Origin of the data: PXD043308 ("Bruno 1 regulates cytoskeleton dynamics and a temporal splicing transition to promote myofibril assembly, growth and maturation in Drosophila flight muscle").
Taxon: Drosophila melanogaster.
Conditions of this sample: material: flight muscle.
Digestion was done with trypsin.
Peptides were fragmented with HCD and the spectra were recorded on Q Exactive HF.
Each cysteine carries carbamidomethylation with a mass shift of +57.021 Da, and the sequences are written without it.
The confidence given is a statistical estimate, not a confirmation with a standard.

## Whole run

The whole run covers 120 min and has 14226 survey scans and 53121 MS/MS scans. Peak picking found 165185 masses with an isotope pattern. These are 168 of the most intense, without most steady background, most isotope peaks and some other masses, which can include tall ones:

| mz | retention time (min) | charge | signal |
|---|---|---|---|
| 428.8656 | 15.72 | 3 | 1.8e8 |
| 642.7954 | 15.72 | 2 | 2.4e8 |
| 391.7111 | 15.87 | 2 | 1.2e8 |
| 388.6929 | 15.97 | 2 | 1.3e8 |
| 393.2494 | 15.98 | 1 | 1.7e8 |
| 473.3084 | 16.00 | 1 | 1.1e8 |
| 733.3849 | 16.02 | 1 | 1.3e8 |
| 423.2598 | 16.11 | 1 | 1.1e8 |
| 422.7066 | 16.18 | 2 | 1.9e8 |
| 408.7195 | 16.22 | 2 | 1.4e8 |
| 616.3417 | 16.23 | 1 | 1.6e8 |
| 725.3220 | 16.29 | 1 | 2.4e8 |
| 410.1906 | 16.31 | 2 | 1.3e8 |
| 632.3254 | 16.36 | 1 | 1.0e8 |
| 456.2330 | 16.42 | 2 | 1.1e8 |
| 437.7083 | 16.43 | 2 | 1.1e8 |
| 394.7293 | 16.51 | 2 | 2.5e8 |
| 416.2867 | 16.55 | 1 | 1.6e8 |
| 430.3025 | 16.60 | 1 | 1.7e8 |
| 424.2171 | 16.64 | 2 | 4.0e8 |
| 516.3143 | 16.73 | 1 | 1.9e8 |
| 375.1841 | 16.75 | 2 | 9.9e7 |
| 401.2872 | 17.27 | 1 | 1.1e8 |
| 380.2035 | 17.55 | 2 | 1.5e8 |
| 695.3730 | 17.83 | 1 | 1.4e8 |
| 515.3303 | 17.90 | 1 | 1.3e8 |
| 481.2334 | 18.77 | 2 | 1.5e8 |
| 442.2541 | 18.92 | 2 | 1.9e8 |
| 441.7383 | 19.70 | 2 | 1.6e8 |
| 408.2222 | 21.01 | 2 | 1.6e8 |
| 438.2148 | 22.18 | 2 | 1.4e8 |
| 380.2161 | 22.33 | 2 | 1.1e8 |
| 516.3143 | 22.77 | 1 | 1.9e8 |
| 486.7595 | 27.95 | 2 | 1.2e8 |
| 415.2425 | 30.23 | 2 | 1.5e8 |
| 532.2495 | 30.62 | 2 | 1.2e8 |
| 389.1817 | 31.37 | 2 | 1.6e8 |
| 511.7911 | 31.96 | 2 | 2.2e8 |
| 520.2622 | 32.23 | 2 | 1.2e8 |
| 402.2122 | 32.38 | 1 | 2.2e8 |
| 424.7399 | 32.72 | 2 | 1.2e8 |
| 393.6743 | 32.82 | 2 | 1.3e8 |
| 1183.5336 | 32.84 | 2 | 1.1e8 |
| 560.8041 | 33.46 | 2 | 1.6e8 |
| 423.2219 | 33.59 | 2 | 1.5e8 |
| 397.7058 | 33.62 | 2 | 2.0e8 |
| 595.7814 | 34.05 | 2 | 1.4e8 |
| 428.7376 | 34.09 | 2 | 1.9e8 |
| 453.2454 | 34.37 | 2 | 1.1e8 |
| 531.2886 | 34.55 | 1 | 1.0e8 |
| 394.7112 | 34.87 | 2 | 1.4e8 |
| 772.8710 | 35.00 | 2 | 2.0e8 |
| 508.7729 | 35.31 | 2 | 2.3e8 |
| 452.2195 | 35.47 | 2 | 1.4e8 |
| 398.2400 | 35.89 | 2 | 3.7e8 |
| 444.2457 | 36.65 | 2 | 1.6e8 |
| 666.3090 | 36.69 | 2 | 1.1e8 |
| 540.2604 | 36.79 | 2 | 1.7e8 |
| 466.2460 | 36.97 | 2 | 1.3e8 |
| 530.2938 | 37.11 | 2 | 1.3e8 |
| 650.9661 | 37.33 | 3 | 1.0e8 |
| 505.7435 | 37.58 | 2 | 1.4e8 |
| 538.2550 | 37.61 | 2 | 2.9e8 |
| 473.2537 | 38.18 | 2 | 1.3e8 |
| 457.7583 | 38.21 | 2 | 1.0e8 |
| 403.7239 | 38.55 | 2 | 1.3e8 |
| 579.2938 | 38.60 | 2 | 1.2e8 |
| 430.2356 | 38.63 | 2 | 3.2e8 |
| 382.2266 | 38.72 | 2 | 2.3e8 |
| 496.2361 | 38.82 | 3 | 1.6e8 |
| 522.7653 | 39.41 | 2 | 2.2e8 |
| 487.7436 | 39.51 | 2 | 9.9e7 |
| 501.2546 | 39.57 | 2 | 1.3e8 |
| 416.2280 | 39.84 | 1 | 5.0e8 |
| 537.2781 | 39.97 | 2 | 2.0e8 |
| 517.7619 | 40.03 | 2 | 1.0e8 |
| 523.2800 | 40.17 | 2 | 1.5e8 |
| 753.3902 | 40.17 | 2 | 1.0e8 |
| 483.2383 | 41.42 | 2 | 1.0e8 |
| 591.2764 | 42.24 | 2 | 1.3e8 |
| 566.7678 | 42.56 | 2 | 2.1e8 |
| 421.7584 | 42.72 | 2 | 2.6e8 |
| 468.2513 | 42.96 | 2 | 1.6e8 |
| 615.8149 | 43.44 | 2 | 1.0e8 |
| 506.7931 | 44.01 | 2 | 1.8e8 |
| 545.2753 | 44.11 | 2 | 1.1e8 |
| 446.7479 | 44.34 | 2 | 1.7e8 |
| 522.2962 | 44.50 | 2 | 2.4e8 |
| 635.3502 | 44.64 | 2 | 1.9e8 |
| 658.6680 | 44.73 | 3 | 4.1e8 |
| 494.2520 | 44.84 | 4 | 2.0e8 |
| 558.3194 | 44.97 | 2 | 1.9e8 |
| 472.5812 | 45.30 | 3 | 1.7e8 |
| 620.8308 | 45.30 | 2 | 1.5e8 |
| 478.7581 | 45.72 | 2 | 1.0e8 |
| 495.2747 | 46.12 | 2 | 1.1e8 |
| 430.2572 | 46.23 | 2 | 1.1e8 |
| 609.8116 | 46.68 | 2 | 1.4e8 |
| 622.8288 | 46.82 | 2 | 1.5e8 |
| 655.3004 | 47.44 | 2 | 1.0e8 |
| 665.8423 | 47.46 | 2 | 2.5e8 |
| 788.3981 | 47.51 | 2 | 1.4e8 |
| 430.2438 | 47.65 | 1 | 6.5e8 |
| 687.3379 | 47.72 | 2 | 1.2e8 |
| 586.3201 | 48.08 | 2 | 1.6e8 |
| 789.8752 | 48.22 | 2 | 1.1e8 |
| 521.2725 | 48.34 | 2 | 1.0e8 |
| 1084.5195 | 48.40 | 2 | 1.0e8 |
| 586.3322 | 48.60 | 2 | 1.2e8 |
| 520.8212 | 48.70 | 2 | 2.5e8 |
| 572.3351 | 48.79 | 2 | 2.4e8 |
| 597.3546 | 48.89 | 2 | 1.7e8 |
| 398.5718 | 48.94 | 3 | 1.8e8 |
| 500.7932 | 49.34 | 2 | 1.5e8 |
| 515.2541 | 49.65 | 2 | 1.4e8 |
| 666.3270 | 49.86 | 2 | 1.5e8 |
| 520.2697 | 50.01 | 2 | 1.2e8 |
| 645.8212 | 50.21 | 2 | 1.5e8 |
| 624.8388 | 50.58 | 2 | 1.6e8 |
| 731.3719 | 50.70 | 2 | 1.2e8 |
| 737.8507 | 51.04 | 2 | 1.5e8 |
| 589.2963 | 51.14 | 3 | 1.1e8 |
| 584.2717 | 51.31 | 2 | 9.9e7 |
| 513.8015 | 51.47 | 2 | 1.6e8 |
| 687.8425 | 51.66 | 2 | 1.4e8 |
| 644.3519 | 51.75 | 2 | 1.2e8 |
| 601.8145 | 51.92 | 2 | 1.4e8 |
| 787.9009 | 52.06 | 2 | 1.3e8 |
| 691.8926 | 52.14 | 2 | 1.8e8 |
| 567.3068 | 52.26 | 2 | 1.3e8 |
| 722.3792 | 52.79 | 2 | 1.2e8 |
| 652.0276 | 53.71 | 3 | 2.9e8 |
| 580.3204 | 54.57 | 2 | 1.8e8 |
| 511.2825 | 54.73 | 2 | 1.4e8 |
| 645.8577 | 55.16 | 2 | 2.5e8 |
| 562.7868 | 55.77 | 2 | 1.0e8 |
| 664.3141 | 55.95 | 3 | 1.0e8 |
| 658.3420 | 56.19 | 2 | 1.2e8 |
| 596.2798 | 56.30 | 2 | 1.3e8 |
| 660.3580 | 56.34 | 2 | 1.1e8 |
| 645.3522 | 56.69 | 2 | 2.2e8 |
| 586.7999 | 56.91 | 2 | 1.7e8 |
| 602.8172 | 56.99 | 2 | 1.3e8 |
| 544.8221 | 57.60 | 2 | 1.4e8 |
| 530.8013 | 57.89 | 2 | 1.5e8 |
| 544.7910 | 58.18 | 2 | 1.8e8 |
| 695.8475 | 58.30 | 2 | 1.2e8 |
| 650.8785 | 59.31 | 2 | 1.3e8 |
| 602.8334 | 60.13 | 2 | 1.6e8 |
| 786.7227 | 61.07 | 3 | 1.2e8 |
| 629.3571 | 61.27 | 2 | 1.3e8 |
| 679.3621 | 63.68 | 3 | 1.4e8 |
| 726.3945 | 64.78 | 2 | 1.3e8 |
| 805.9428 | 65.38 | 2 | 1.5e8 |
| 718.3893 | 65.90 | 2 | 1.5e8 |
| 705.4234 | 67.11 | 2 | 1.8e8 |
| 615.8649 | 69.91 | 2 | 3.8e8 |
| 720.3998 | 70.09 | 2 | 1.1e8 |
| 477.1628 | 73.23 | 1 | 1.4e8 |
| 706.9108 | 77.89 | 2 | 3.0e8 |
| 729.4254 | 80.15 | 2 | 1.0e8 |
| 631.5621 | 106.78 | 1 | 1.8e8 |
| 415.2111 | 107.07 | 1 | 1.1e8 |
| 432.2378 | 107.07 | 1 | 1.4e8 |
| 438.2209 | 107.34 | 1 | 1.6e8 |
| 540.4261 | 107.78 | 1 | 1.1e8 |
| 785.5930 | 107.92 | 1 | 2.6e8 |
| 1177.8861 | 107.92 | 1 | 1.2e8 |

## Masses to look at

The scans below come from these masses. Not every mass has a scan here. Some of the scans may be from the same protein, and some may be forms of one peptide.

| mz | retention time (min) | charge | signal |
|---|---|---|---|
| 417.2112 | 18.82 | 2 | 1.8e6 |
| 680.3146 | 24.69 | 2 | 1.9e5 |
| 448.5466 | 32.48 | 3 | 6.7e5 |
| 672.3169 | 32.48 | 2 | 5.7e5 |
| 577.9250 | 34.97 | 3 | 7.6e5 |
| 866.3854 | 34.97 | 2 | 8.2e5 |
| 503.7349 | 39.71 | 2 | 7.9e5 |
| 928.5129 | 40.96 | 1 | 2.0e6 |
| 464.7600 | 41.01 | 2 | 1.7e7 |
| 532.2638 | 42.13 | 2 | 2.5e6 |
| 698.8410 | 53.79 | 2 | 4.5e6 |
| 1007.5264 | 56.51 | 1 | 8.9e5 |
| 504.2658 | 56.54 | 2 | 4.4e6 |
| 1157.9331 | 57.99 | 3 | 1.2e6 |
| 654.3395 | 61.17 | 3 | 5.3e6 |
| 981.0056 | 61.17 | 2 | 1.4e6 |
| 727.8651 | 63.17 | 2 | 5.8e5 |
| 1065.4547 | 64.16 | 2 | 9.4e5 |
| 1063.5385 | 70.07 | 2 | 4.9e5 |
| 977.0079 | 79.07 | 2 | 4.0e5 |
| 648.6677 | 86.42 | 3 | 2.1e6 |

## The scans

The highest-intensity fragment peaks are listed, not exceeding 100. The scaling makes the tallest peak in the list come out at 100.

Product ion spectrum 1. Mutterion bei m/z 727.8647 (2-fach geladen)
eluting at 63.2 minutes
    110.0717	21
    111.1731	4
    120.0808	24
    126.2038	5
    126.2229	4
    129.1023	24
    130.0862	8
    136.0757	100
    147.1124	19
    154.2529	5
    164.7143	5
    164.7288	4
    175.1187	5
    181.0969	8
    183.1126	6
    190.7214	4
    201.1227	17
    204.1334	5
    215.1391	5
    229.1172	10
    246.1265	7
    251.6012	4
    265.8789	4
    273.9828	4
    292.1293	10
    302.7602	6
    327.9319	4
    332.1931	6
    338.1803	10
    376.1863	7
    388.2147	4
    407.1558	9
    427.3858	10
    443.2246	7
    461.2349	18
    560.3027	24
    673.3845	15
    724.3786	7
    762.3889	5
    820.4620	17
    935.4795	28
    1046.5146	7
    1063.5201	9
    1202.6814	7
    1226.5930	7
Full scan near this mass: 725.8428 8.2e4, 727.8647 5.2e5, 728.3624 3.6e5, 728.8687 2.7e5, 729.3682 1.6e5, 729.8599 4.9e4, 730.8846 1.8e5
Possible peptides: {"LDYQDFLVENAK": "99%"}
Protein: Aspartyl-tRNA synthetase, mitochondrial, isoform D (AspRS-m, M9PDL2)
Peak labels: 120.0808 is immonium F; 129.1023 is y1-H2O; 130.0862 is y1-NH3; 136.0757 is immonium Y; 147.1124 is y1; 201.1227 is a2; 229.1172 is b2; 292.1293 is internal-YQ; 332.1931 is y3; 376.1863 is internal-DFL; 407.1558 is internal-DYQ; 443.2246 is y4-H2O; 461.2349 is y4; 560.3027 is y5; 673.3845 is y6; 820.4620 is y7; 935.4795 is y8; 1046.5146 is y9-NH3; 1226.5930 is y10

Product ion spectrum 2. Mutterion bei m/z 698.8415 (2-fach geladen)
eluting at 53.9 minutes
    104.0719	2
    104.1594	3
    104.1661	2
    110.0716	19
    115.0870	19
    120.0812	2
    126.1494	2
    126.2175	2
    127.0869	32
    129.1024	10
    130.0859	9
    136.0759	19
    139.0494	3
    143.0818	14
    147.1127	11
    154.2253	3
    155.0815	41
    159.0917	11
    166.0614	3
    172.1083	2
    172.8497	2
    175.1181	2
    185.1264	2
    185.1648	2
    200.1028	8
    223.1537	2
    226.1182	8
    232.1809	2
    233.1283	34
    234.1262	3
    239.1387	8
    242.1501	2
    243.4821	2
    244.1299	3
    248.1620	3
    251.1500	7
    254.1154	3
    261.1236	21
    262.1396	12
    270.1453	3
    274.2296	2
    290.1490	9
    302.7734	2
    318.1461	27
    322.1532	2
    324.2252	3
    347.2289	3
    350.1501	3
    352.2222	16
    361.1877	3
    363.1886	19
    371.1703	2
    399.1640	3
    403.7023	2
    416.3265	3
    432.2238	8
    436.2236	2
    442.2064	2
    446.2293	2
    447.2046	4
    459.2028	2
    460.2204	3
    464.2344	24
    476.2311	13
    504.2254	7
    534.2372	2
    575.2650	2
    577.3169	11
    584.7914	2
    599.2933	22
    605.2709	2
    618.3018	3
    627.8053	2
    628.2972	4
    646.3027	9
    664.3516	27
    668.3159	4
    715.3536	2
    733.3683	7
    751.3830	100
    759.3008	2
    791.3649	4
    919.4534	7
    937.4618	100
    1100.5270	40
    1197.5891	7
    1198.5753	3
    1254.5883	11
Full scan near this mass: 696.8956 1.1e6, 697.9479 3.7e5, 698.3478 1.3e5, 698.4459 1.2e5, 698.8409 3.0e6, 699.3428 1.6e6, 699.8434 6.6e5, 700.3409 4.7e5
Possible peptides: {"AAGPYWSSLTTDK": "99%"}
Protein: Cytosolic Prostaglandin E synthase (cPges, Q9VH95)
Peak labels: 115.0870 is a2; 127.0869 is internal-GP-CO; 129.1024 is y1-H2O; 130.0859 is y1-NH3; 136.0759 is immonium Y; 143.0818 is b2; 147.1127 is y1; 155.0815 is internal-GP; 159.0917 is immonium W; 172.1083 is a3; 200.1028 is b3; 226.1182 is internal-AGP; 233.1283 is internal-PY-CO; 244.1299 is y2-H2O; 261.1236 is internal-PY; 262.1396 is y2; 318.1461 is internal-GPY; 322.1532 is internal-YW-CO; 350.1501 is internal-YW; 363.1886 is y3; 432.2238 is a5; 442.2064 is b5-H2O; 446.2293 is y4-H2O; 447.2046 is y4-NH3; 460.2204 is b5; 464.2344 is y4; 504.2254 is internal-GPYW; 534.2372 is internal-PYWS; 577.3169 is y5; 599.2933 is y10++; 618.3018 is a6; 627.8053 is y11++; 646.3027 is b6; 664.3516 is y6; 733.3683 is y7-H2O; 751.3830 is y7; 919.4534 is y8-H2O; 937.4618 is y8; 1100.5270 is y9; 1197.5891 is y10; 1254.5883 is y11

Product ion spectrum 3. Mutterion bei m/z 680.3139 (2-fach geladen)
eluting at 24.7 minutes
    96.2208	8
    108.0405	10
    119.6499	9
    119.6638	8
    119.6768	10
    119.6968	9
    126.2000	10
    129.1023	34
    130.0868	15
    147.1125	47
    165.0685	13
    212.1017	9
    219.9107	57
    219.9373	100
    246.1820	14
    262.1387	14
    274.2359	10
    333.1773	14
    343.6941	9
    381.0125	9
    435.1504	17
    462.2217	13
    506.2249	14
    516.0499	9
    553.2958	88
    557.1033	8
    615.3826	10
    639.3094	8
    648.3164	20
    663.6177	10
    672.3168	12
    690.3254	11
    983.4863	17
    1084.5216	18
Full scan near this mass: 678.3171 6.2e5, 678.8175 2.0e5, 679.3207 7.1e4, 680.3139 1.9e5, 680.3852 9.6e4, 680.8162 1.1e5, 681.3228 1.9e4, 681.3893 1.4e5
Possible peptides: {"M(ox)QTGHVEVEADK": "99%"}
Protein: Aspartyl-tRNA synthetase, mitochondrial, isoform D (AspRS-m, M9PDL2)
Peak labels: 129.1023 is y1-H2O; 130.0868 is y1-NH3; 147.1125 is y1; 212.1017 is b2-CH4SO; 262.1387 is y2; 333.1773 is y3; 462.2217 is y4; 648.3164 is parent-CH4SO++; 672.3168 is y6-H2O; 690.3254 is y6; 983.4863 is y9; 1084.5216 is y10

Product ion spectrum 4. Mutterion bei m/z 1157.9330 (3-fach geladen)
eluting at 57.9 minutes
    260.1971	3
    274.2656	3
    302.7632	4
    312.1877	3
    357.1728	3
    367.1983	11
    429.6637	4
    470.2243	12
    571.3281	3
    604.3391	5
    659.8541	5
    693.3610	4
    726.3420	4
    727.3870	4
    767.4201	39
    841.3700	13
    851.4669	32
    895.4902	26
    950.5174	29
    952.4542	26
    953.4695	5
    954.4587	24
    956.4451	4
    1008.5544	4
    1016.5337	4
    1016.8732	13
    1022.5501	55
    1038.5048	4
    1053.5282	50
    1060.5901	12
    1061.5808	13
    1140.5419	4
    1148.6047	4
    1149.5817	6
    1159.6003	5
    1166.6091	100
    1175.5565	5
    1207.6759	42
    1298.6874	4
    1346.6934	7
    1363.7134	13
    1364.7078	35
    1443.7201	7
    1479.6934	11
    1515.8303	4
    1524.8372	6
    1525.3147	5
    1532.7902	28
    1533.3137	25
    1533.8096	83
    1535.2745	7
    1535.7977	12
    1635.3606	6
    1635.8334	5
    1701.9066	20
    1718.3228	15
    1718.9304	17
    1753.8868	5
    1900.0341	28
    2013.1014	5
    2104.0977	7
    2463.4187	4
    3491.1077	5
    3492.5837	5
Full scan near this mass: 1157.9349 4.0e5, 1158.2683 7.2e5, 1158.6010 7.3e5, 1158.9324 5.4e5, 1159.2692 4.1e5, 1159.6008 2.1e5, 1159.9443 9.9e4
Possible peptides: not identified

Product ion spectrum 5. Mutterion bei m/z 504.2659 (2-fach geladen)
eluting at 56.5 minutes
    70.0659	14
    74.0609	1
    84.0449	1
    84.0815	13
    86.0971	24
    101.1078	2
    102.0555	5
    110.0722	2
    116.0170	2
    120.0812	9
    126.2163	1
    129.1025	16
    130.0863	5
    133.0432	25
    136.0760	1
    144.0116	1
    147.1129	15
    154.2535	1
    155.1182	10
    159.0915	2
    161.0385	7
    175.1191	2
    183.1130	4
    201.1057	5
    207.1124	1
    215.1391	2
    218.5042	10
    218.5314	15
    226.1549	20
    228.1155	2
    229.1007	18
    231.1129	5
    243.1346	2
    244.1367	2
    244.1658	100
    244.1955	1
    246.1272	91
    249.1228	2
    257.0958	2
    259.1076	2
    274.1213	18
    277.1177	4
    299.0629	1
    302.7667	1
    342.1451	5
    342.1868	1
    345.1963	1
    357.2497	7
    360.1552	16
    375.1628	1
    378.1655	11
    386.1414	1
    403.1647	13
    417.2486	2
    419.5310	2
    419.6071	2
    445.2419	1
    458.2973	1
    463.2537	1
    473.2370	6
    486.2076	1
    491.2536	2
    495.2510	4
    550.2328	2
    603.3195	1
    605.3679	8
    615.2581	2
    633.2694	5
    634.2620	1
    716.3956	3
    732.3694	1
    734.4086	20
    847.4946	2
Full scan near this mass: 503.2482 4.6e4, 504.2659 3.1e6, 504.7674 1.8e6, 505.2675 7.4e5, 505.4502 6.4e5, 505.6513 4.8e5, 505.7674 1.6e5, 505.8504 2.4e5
Possible peptides: {"CLEFTIPK": "99%"}
Protein: Cytosolic Prostaglandin E synthase (cPges, Q9VH95)
Peak labels: 70.0659 is immonium P; 74.0609 is immonium T; 84.0449 is immonium E-H2O; 84.0815 is immonium K-NH3; 86.0971 is immonium L/I; 101.1078 is immonium K; 102.0555 is immonium E; 120.0812 is immonium F; 129.1025 is y1-H2O; 130.0863 is y1-NH3; 133.0432 is a1; 147.1129 is y1; 215.1391 is internal-TI; 226.1549 is y2-H2O; 231.1129 is internal-FT-H2O; 243.1346 is internal-LE; 244.1658 is y2; 246.1272 is a2; 249.1228 is internal-FT; 259.1076 is internal-EF-H2O; 274.1213 is b2; 277.1177 is internal-EF; 357.2497 is y3; 360.1552 is internal-EFT-H2O; 378.1655 is internal-EFT; 403.1647 is b3; 458.2973 is y4; 491.2536 is internal-LEFT; 550.2328 is b4; 605.3679 is y5; 633.2694 is b5-H2O; 716.3956 is y6-H2O; 734.4086 is y6; 847.4946 is y7

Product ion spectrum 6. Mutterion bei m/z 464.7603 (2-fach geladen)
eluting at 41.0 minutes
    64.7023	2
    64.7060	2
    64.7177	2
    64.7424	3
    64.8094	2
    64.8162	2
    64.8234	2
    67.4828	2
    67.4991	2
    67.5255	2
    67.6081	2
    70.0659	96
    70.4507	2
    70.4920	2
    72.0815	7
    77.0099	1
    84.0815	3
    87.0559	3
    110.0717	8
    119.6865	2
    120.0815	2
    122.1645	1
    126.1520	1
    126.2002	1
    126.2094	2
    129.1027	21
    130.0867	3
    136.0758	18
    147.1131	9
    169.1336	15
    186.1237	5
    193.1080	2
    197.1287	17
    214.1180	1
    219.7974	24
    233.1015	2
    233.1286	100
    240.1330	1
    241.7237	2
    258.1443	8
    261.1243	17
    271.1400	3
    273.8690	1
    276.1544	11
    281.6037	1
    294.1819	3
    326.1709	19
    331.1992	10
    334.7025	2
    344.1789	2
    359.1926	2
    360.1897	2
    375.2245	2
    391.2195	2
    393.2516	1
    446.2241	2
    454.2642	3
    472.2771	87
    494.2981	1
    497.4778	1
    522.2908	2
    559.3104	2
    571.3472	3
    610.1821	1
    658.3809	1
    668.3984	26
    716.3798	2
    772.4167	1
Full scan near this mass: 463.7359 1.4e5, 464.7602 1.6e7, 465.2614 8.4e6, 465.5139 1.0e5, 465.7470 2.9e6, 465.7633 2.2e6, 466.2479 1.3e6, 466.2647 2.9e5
Possible peptides: {"GVNVLDPSK": "90%"}
Protein: Cytosolic Prostaglandin E synthase (cPges, Q9VH95)
Peak labels: 70.0659 is immonium P; 72.0815 is immonium V; 84.0815 is immonium K-NH3; 87.0559 is immonium N; 129.1027 is a2; 130.0867 is y1-NH3; 147.1131 is y1; 271.1400 is b3; 326.1709 is internal-LDP; 331.1992 is y3; 446.2241 is y4; 559.3104 is y5; 658.3809 is y6; 772.4167 is y7
Probable co-eluting peptide: PYPVPVEK/2 at m/z 464.76, with 261.1243 is b2; 276.1544 is y2; 375.2245 is y3; 472.2771 is y4; 571.3472 is y5; 668.3984 is y6

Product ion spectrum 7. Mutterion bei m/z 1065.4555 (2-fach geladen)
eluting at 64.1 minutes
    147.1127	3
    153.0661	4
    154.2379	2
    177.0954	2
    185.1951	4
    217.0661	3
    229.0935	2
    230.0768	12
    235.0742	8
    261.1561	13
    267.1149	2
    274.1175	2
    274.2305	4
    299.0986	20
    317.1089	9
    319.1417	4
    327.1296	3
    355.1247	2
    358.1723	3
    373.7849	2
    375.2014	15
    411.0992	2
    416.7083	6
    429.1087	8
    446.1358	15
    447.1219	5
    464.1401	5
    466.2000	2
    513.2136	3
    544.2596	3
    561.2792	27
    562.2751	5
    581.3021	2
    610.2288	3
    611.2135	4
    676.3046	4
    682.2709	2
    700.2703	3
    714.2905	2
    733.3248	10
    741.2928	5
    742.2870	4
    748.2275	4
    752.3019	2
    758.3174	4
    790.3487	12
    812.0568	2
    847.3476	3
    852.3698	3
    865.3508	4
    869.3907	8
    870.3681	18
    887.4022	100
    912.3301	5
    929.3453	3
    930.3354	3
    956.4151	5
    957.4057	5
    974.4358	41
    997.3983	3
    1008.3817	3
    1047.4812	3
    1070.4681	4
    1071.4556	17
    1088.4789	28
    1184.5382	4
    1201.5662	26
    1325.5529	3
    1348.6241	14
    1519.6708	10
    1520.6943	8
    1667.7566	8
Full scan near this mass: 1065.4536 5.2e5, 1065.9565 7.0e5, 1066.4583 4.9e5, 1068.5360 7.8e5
Possible peptides: {"DNSM(ox)FGNFLNSPGGDWNNK": "99%"}
Protein: Cytosolic Prostaglandin E synthase (cPges, Q9VH95)
Peak labels: 147.1127 is y1; 217.0661 is internal-SM(ox)-H2O; 229.0935 is internal-NN; 230.0768 is b2; 235.0742 is internal-SM(ox); 261.1561 is y2; 299.0986 is b3-H2O; 317.1089 is b3; 319.1417 is internal-FGN; 327.1296 is internal-PGGD; 358.1723 is y3-NH3; 375.2014 is y3; 446.1358 is b4-H2O; 447.1219 is b4-NH3; 464.1401 is b4; 561.2792 is y4; 611.2135 is b5; 676.3046 is y5; 733.3248 is y6; 790.3487 is y7; 865.3508 is b8-CH4SO; 869.3907 is y8-H2O; 870.3681 is y8-NH3; 887.4022 is y8; 912.3301 is b8-NH3; 929.3453 is b8; 956.4151 is y9-H2O; 957.4057 is y9-NH3; 974.4358 is y9; 1070.4681 is y10-H2O; 1071.4556 is y10-NH3; 1088.4789 is y10; 1184.5382 is y11-NH3; 1201.5662 is y11; 1348.6241 is y12

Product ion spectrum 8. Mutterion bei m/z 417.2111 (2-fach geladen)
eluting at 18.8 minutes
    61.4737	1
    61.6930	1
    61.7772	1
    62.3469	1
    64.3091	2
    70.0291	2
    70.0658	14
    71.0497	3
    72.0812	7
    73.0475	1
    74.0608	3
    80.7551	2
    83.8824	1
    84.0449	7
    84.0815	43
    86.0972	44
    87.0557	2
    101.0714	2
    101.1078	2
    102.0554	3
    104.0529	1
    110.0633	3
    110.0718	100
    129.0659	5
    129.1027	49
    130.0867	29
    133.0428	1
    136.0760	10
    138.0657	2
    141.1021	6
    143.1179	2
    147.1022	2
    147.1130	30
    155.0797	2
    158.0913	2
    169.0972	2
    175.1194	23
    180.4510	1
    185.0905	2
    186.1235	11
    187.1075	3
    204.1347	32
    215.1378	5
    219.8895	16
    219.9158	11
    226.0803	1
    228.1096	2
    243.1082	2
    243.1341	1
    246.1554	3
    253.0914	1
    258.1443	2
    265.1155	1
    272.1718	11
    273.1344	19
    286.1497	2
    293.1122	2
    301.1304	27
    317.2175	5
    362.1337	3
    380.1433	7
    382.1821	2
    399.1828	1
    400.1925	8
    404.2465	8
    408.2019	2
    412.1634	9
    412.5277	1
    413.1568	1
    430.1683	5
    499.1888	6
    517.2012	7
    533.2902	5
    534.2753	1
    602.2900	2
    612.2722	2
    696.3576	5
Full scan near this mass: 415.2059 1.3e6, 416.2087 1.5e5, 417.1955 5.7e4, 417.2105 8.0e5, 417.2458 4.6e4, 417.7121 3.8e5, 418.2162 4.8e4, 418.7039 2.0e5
Possible peptides: {"HYESLGK": "99%"}
Protein: Aspartyl-tRNA synthetase, mitochondrial, isoform D (AspRS-m, M9PDL2)
Peak labels: 84.0449 is immonium E-H2O; 84.0815 is immonium K-NH3; 86.0972 is immonium L/I; 101.1078 is immonium K; 102.0554 is immonium E; 110.0718 is immonium H; 129.1027 is y1-H2O; 130.0867 is y1-NH3; 136.0760 is immonium Y; 147.1130 is y1; 186.1235 is y2-H2O; 187.1075 is y2-NH3; 204.1347 is y2; 258.1443 is y5-H2O++; 265.1155 is internal-YE-CO; 273.1344 is a2; 293.1122 is internal-YE; 301.1304 is b2; 317.2175 is y3; 362.1337 is internal-YES-H2O; 380.1433 is internal-YES; 404.2465 is y4; 408.2019 is parent-H2O++; 412.1634 is b3-H2O; 430.1683 is b3; 499.1888 is b4-H2O; 517.2012 is b4; 533.2902 is y5; 612.2722 is b5-H2O; 696.3576 is y6

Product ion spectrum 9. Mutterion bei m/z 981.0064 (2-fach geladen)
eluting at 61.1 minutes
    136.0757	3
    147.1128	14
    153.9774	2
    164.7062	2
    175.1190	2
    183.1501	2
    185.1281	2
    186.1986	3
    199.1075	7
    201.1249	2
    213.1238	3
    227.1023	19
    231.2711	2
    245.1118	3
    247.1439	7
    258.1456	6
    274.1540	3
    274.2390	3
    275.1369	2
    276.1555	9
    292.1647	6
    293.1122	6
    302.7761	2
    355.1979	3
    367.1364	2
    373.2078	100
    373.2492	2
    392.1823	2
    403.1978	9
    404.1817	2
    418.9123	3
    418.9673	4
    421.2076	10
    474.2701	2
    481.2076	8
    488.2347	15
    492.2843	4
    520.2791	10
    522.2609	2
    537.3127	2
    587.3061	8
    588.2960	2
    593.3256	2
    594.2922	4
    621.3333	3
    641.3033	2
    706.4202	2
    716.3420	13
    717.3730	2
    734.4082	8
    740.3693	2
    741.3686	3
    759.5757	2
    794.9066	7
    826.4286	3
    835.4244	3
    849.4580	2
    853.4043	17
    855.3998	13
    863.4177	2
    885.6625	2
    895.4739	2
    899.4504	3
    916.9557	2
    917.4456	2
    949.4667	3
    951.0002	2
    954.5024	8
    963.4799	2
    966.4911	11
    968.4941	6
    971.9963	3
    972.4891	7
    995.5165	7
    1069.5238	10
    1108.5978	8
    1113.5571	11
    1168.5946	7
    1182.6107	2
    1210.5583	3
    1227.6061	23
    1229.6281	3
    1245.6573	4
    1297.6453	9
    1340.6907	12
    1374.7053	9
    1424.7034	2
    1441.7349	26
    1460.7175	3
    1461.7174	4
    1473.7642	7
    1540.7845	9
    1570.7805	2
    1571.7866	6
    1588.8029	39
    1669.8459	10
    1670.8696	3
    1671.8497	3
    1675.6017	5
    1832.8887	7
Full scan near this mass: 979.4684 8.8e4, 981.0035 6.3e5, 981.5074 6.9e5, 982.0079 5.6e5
Possible peptides: {"KYEVTLNFLHEVDPEK": "99%"}
Protein: Cytosolic Prostaglandin E synthase (cPges, Q9VH95)
Peak labels: 136.0757 is immonium Y; 147.1128 is y1; 199.1075 is internal-PE-CO; 201.1249 is internal-VT; 227.1023 is internal-PE; 258.1456 is y2-H2O; 274.1540 is b2-H2O; 275.1369 is b2-NH3; 276.1555 is y2; 292.1647 is b2; 293.1122 is internal-YE; 355.1979 is y3-H2O; 373.2078 is y3; 392.1823 is internal-YEV; 403.1978 is b3-H2O; 404.1817 is b3-NH3; 421.2076 is b3; 481.2076 is internal-HEVD; 488.2347 is y4; 492.2843 is a4; 520.2791 is b4; 587.3061 is y5; 593.3256 is a5; 621.3333 is b5; 716.3420 is y6; 717.3730 is b6-NH3; 734.4082 is b6; 794.9066 is b13++; 826.4286 is y14-H2O++; 835.4244 is y14++; 853.4043 is y7; 899.4504 is b15-NH3++; 916.9557 is y15++; 949.4667 is y8-NH3; 966.4911 is y8; 971.9963 is parent-H2O++; 972.4891 is parent-NH3++; 995.5165 is b8; 1108.5978 is b9; 1113.5571 is y9; 1210.5583 is y10-NH3; 1227.6061 is y10; 1245.6573 is b10; 1340.6907 is y11; 1374.7053 is b11; 1424.7034 is y12-NH3; 1441.7349 is y12; 1473.7642 is b12; 1540.7845 is y13; 1570.7805 is b13-H2O; 1571.7866 is b13-NH3; 1588.8029 is b13; 1669.8459 is y14; 1832.8887 is y15

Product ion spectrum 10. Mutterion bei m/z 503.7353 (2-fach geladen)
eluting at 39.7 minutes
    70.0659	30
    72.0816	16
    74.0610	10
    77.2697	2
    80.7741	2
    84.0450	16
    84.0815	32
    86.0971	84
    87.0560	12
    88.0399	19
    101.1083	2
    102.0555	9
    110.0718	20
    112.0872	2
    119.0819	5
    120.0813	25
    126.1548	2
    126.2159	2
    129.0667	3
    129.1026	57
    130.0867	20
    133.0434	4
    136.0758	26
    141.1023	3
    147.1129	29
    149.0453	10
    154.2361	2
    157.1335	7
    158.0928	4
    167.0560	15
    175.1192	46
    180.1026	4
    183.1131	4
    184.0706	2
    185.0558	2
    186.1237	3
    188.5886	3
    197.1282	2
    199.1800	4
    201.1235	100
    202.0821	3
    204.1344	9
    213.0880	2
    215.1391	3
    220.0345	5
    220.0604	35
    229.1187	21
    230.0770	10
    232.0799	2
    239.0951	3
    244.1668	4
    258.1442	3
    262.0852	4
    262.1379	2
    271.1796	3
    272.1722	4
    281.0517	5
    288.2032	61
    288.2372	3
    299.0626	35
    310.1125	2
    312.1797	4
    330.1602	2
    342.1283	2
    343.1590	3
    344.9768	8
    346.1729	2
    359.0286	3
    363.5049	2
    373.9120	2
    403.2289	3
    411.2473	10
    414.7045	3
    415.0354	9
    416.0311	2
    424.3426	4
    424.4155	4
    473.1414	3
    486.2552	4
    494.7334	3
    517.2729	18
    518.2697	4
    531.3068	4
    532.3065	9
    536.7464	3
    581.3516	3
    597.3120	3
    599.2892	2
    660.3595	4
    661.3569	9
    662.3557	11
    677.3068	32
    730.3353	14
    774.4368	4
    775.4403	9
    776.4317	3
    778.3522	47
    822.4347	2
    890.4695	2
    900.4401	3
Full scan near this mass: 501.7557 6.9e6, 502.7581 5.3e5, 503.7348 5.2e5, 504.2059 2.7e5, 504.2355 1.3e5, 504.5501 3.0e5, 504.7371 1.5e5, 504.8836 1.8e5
Possible peptides: {"DLTCNDLR": "99%"}
Protein: Aspartyl-tRNA synthetase, mitochondrial, isoform D (AspRS-m, M9PDL2)
Peak labels: 74.0610 is immonium T; 86.0971 is immonium L/I; 87.0560 is immonium N; 88.0399 is a1; 112.0872 is immonium R-NH3; 133.0434 is immonium C(cam); 158.0928 is y1-NH3; 175.1192 is y1; 201.1235 is a2; 229.1187 is b2; 271.1796 is y2-NH3; 288.2032 is y2; 343.1590 is internal-NDL; 403.2289 is y3; 494.7334 is parent-H2O++; 517.2729 is y4; 677.3068 is y5; 778.3522 is y6

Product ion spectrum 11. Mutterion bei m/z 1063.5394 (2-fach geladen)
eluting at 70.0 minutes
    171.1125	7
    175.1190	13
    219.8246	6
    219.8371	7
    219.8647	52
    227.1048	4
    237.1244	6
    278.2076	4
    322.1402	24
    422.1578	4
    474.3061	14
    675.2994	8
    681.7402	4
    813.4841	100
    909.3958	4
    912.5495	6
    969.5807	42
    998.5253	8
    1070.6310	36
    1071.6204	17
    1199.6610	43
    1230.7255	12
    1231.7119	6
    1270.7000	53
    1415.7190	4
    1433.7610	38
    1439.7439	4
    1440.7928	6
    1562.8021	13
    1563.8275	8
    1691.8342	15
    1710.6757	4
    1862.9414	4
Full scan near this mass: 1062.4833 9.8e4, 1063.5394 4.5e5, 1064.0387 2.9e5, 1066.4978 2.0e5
Possible peptides: {"TYGLEEYAETGVPIESIVR": "99%"}
Protein: Aspartyl-tRNA synthetase, mitochondrial, isoform D (AspRS-m, M9PDL2)
Peak labels: 171.1125 is internal-GL; 175.1190 is y1; 237.1244 is a2; 322.1402 is b3; 422.1578 is internal-EEY; 474.3061 is y4; 675.2994 is b6-H2O; 813.4841 is y7; 909.3958 is b8-H2O; 912.5495 is y8; 969.5807 is y9; 1070.6310 is y10; 1199.6610 is y11; 1270.7000 is y12; 1433.7610 is y13; 1562.8021 is y14; 1691.8342 is y15

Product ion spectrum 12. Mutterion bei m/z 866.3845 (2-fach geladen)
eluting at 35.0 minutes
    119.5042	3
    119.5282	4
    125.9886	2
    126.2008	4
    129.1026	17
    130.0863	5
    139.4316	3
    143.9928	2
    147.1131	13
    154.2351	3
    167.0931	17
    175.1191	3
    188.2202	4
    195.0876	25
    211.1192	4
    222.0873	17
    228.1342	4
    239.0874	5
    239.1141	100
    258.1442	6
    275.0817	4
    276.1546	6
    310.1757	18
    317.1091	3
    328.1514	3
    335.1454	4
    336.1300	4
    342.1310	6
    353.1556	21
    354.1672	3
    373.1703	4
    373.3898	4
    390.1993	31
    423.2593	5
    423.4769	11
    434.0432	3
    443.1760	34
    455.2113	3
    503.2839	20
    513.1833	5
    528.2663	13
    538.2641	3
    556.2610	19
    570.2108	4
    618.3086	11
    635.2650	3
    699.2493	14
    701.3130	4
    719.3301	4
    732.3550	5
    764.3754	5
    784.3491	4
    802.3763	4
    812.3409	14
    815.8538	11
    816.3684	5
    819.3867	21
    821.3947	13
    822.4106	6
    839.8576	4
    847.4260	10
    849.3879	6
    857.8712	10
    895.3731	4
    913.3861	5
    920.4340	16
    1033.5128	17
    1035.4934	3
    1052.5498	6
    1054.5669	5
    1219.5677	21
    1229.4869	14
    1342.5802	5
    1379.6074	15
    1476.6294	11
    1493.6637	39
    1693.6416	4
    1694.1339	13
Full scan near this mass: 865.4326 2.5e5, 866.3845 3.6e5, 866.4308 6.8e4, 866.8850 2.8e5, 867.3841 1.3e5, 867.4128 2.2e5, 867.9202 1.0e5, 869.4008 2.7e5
Possible peptides: {"THNCGELTSNDINEK": "99%"}
Protein: Aspartyl-tRNA synthetase, mitochondrial, isoform D (AspRS-m, M9PDL2)
Peak labels: 129.1026 is y1-H2O; 130.0863 is y1-NH3; 147.1131 is y1; 211.1192 is a2; 228.1342 is internal-IN; 239.1141 is b2; 258.1442 is y2-H2O; 275.0817 is internal-NC; 276.1546 is y2; 317.1091 is internal-SND; 335.1454 is b3-H2O; 336.1300 is b3-NH3; 353.1556 is b3; 373.1703 is y3-NH3; 390.1993 is y3; 503.2839 is y4; 513.1833 is b4; 570.2108 is b5; 618.3086 is y5; 699.2493 is b6; 732.3550 is y6; 812.3409 is b7; 815.8538 is y14++; 819.3867 is y7; 857.8712 is parent-NH3++; 895.3731 is b8-H2O; 913.3861 is b8; 920.4340 is y8; 1033.5128 is y9; 1219.5677 is y11; 1229.4869 is b11; 1342.5802 is b12; 1379.6074 is y12; 1476.6294 is y13-NH3; 1493.6637 is y13

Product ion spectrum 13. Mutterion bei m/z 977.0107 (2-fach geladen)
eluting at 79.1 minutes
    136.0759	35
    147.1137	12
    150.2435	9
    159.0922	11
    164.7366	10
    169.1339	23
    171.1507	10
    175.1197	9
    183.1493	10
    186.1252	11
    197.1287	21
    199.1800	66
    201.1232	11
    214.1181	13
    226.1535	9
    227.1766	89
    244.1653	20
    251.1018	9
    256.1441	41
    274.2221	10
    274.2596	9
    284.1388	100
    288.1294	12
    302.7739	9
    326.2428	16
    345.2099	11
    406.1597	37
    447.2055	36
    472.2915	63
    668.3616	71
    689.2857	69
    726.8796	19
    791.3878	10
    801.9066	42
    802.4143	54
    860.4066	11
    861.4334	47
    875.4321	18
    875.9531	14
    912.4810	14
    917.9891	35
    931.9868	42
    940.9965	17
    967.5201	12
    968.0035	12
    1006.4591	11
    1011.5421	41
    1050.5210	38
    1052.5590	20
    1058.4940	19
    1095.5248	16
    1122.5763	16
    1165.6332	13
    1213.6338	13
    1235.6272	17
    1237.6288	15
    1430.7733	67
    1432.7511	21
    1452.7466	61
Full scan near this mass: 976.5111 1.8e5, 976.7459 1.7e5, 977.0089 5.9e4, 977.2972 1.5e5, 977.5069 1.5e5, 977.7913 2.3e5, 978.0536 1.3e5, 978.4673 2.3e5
Possible peptides: {"VTPPKDETAIAGGSKCPPK": "50%"}
Protein: Cytochrome c oxidase subunit 6A-like 2, isoform B (COX6AL2, Q9VVU8), if the peptide is right
Peak labels: 147.1137 is y1; 201.1232 is b2; 226.1535 is y2-H2O; 244.1653 is y2; 726.8796 is b15++; 968.0035 is parent-H2O++; 1052.5590 is b10; 1237.6288 is b13; 1452.7466 is b15

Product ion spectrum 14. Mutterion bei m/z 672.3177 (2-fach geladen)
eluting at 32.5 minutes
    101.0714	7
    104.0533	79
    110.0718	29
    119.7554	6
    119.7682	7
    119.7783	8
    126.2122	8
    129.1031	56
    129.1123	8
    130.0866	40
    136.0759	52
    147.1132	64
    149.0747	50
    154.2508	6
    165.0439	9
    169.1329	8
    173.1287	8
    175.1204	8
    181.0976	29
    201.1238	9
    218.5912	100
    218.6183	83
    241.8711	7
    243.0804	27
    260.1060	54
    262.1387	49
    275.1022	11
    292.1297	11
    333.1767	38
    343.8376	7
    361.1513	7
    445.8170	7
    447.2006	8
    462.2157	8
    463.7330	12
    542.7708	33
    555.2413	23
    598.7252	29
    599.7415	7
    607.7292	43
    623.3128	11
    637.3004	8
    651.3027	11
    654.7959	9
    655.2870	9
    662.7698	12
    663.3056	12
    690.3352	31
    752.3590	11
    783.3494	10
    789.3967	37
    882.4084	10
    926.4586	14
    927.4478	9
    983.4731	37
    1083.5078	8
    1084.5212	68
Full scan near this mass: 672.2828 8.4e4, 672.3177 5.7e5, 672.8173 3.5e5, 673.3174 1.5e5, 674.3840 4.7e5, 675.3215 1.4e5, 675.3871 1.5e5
Relative to scan 3, the neutral mass is about 15.99 Da lighter. Shared peaks include that scan's y1, y2, y3, y4, y6, y9 and y10.
Possible peptides: {"MQTGHVEVEADK": "99%"}
Protein: Aspartyl-tRNA synthetase, mitochondrial, isoform D (AspRS-m, M9PDL2)
Peak labels: 101.0714 is immonium Q; 104.0533 is immonium M; 110.0718 is immonium H; 129.1031 is y1-H2O; 130.0866 is y1-NH3; 147.1132 is y1; 243.0804 is b2-NH3; 260.1060 is b2; 262.1387 is y2; 333.1767 is y3; 361.1513 is b3; 462.2157 is y4; 463.7330 is y8++; 542.7708 is y10++; 555.2413 is b5; 663.3056 is parent-H2O++; 690.3352 is y6; 783.3494 is b7; 789.3967 is y7; 882.4084 is b8; 926.4586 is y8; 983.4731 is y9; 1084.5212 is y10

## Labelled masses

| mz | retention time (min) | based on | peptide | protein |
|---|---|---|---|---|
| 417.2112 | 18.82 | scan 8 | HYESLGK | AspRS-m |
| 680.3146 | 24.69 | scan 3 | M(ox)QTGHVEVEADK | AspRS-m |
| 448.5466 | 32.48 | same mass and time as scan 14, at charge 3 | MQTGHVEVEADK | AspRS-m |
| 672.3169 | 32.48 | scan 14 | MQTGHVEVEADK | AspRS-m |
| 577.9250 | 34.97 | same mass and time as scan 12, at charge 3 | THNCGELTSNDINEK | AspRS-m |
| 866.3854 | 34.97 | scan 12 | THNCGELTSNDINEK | AspRS-m |
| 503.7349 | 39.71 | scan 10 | DLTCNDLR | AspRS-m |
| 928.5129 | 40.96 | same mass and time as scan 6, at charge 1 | GVNVLDPSK | cPges |
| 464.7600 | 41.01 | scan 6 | GVNVLDPSK | cPges |
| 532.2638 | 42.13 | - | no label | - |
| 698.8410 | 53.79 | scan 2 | AAGPYWSSLTTDK | cPges |
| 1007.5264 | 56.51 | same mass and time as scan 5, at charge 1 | CLEFTIPK | cPges |
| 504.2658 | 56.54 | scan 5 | CLEFTIPK | cPges |
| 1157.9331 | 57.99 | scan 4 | no label | - |
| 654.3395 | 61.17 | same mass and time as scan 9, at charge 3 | KYEVTLNFLHEVDPEK | cPges |
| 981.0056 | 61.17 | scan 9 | KYEVTLNFLHEVDPEK | cPges |
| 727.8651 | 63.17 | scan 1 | LDYQDFLVENAK | AspRS-m |
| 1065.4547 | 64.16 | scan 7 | DNSM(ox)FGNFLNSPGGDWNNK | cPges |
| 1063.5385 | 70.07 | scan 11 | TYGLEEYAETGVPIESIVR | AspRS-m |
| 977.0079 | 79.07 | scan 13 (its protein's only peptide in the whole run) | VTPPKDETAIAGGSKCPPK (uncertain) | COX6AL2, if the peptide is right (rests on one peptide) |
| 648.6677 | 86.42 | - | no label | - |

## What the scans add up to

- Scans 1, 3, 8, 10, 11, 12 and 14: 6 peptides of Aspartyl-tRNA synthetase, mitochondrial, isoform D (AspRS-m, M9PDL2). These scans cover residues 292-299, 463-477, 510-528, 545-556, 794-800 and 864-875 of its 1139 residues.
- Scans 2, 5, 6, 7 and 9: 5 peptides of Cytosolic Prostaglandin E synthase (cPges, Q9VH95). These scans cover residues 45-69, 78-85, 87-99 and 125-143 of its 184 residues.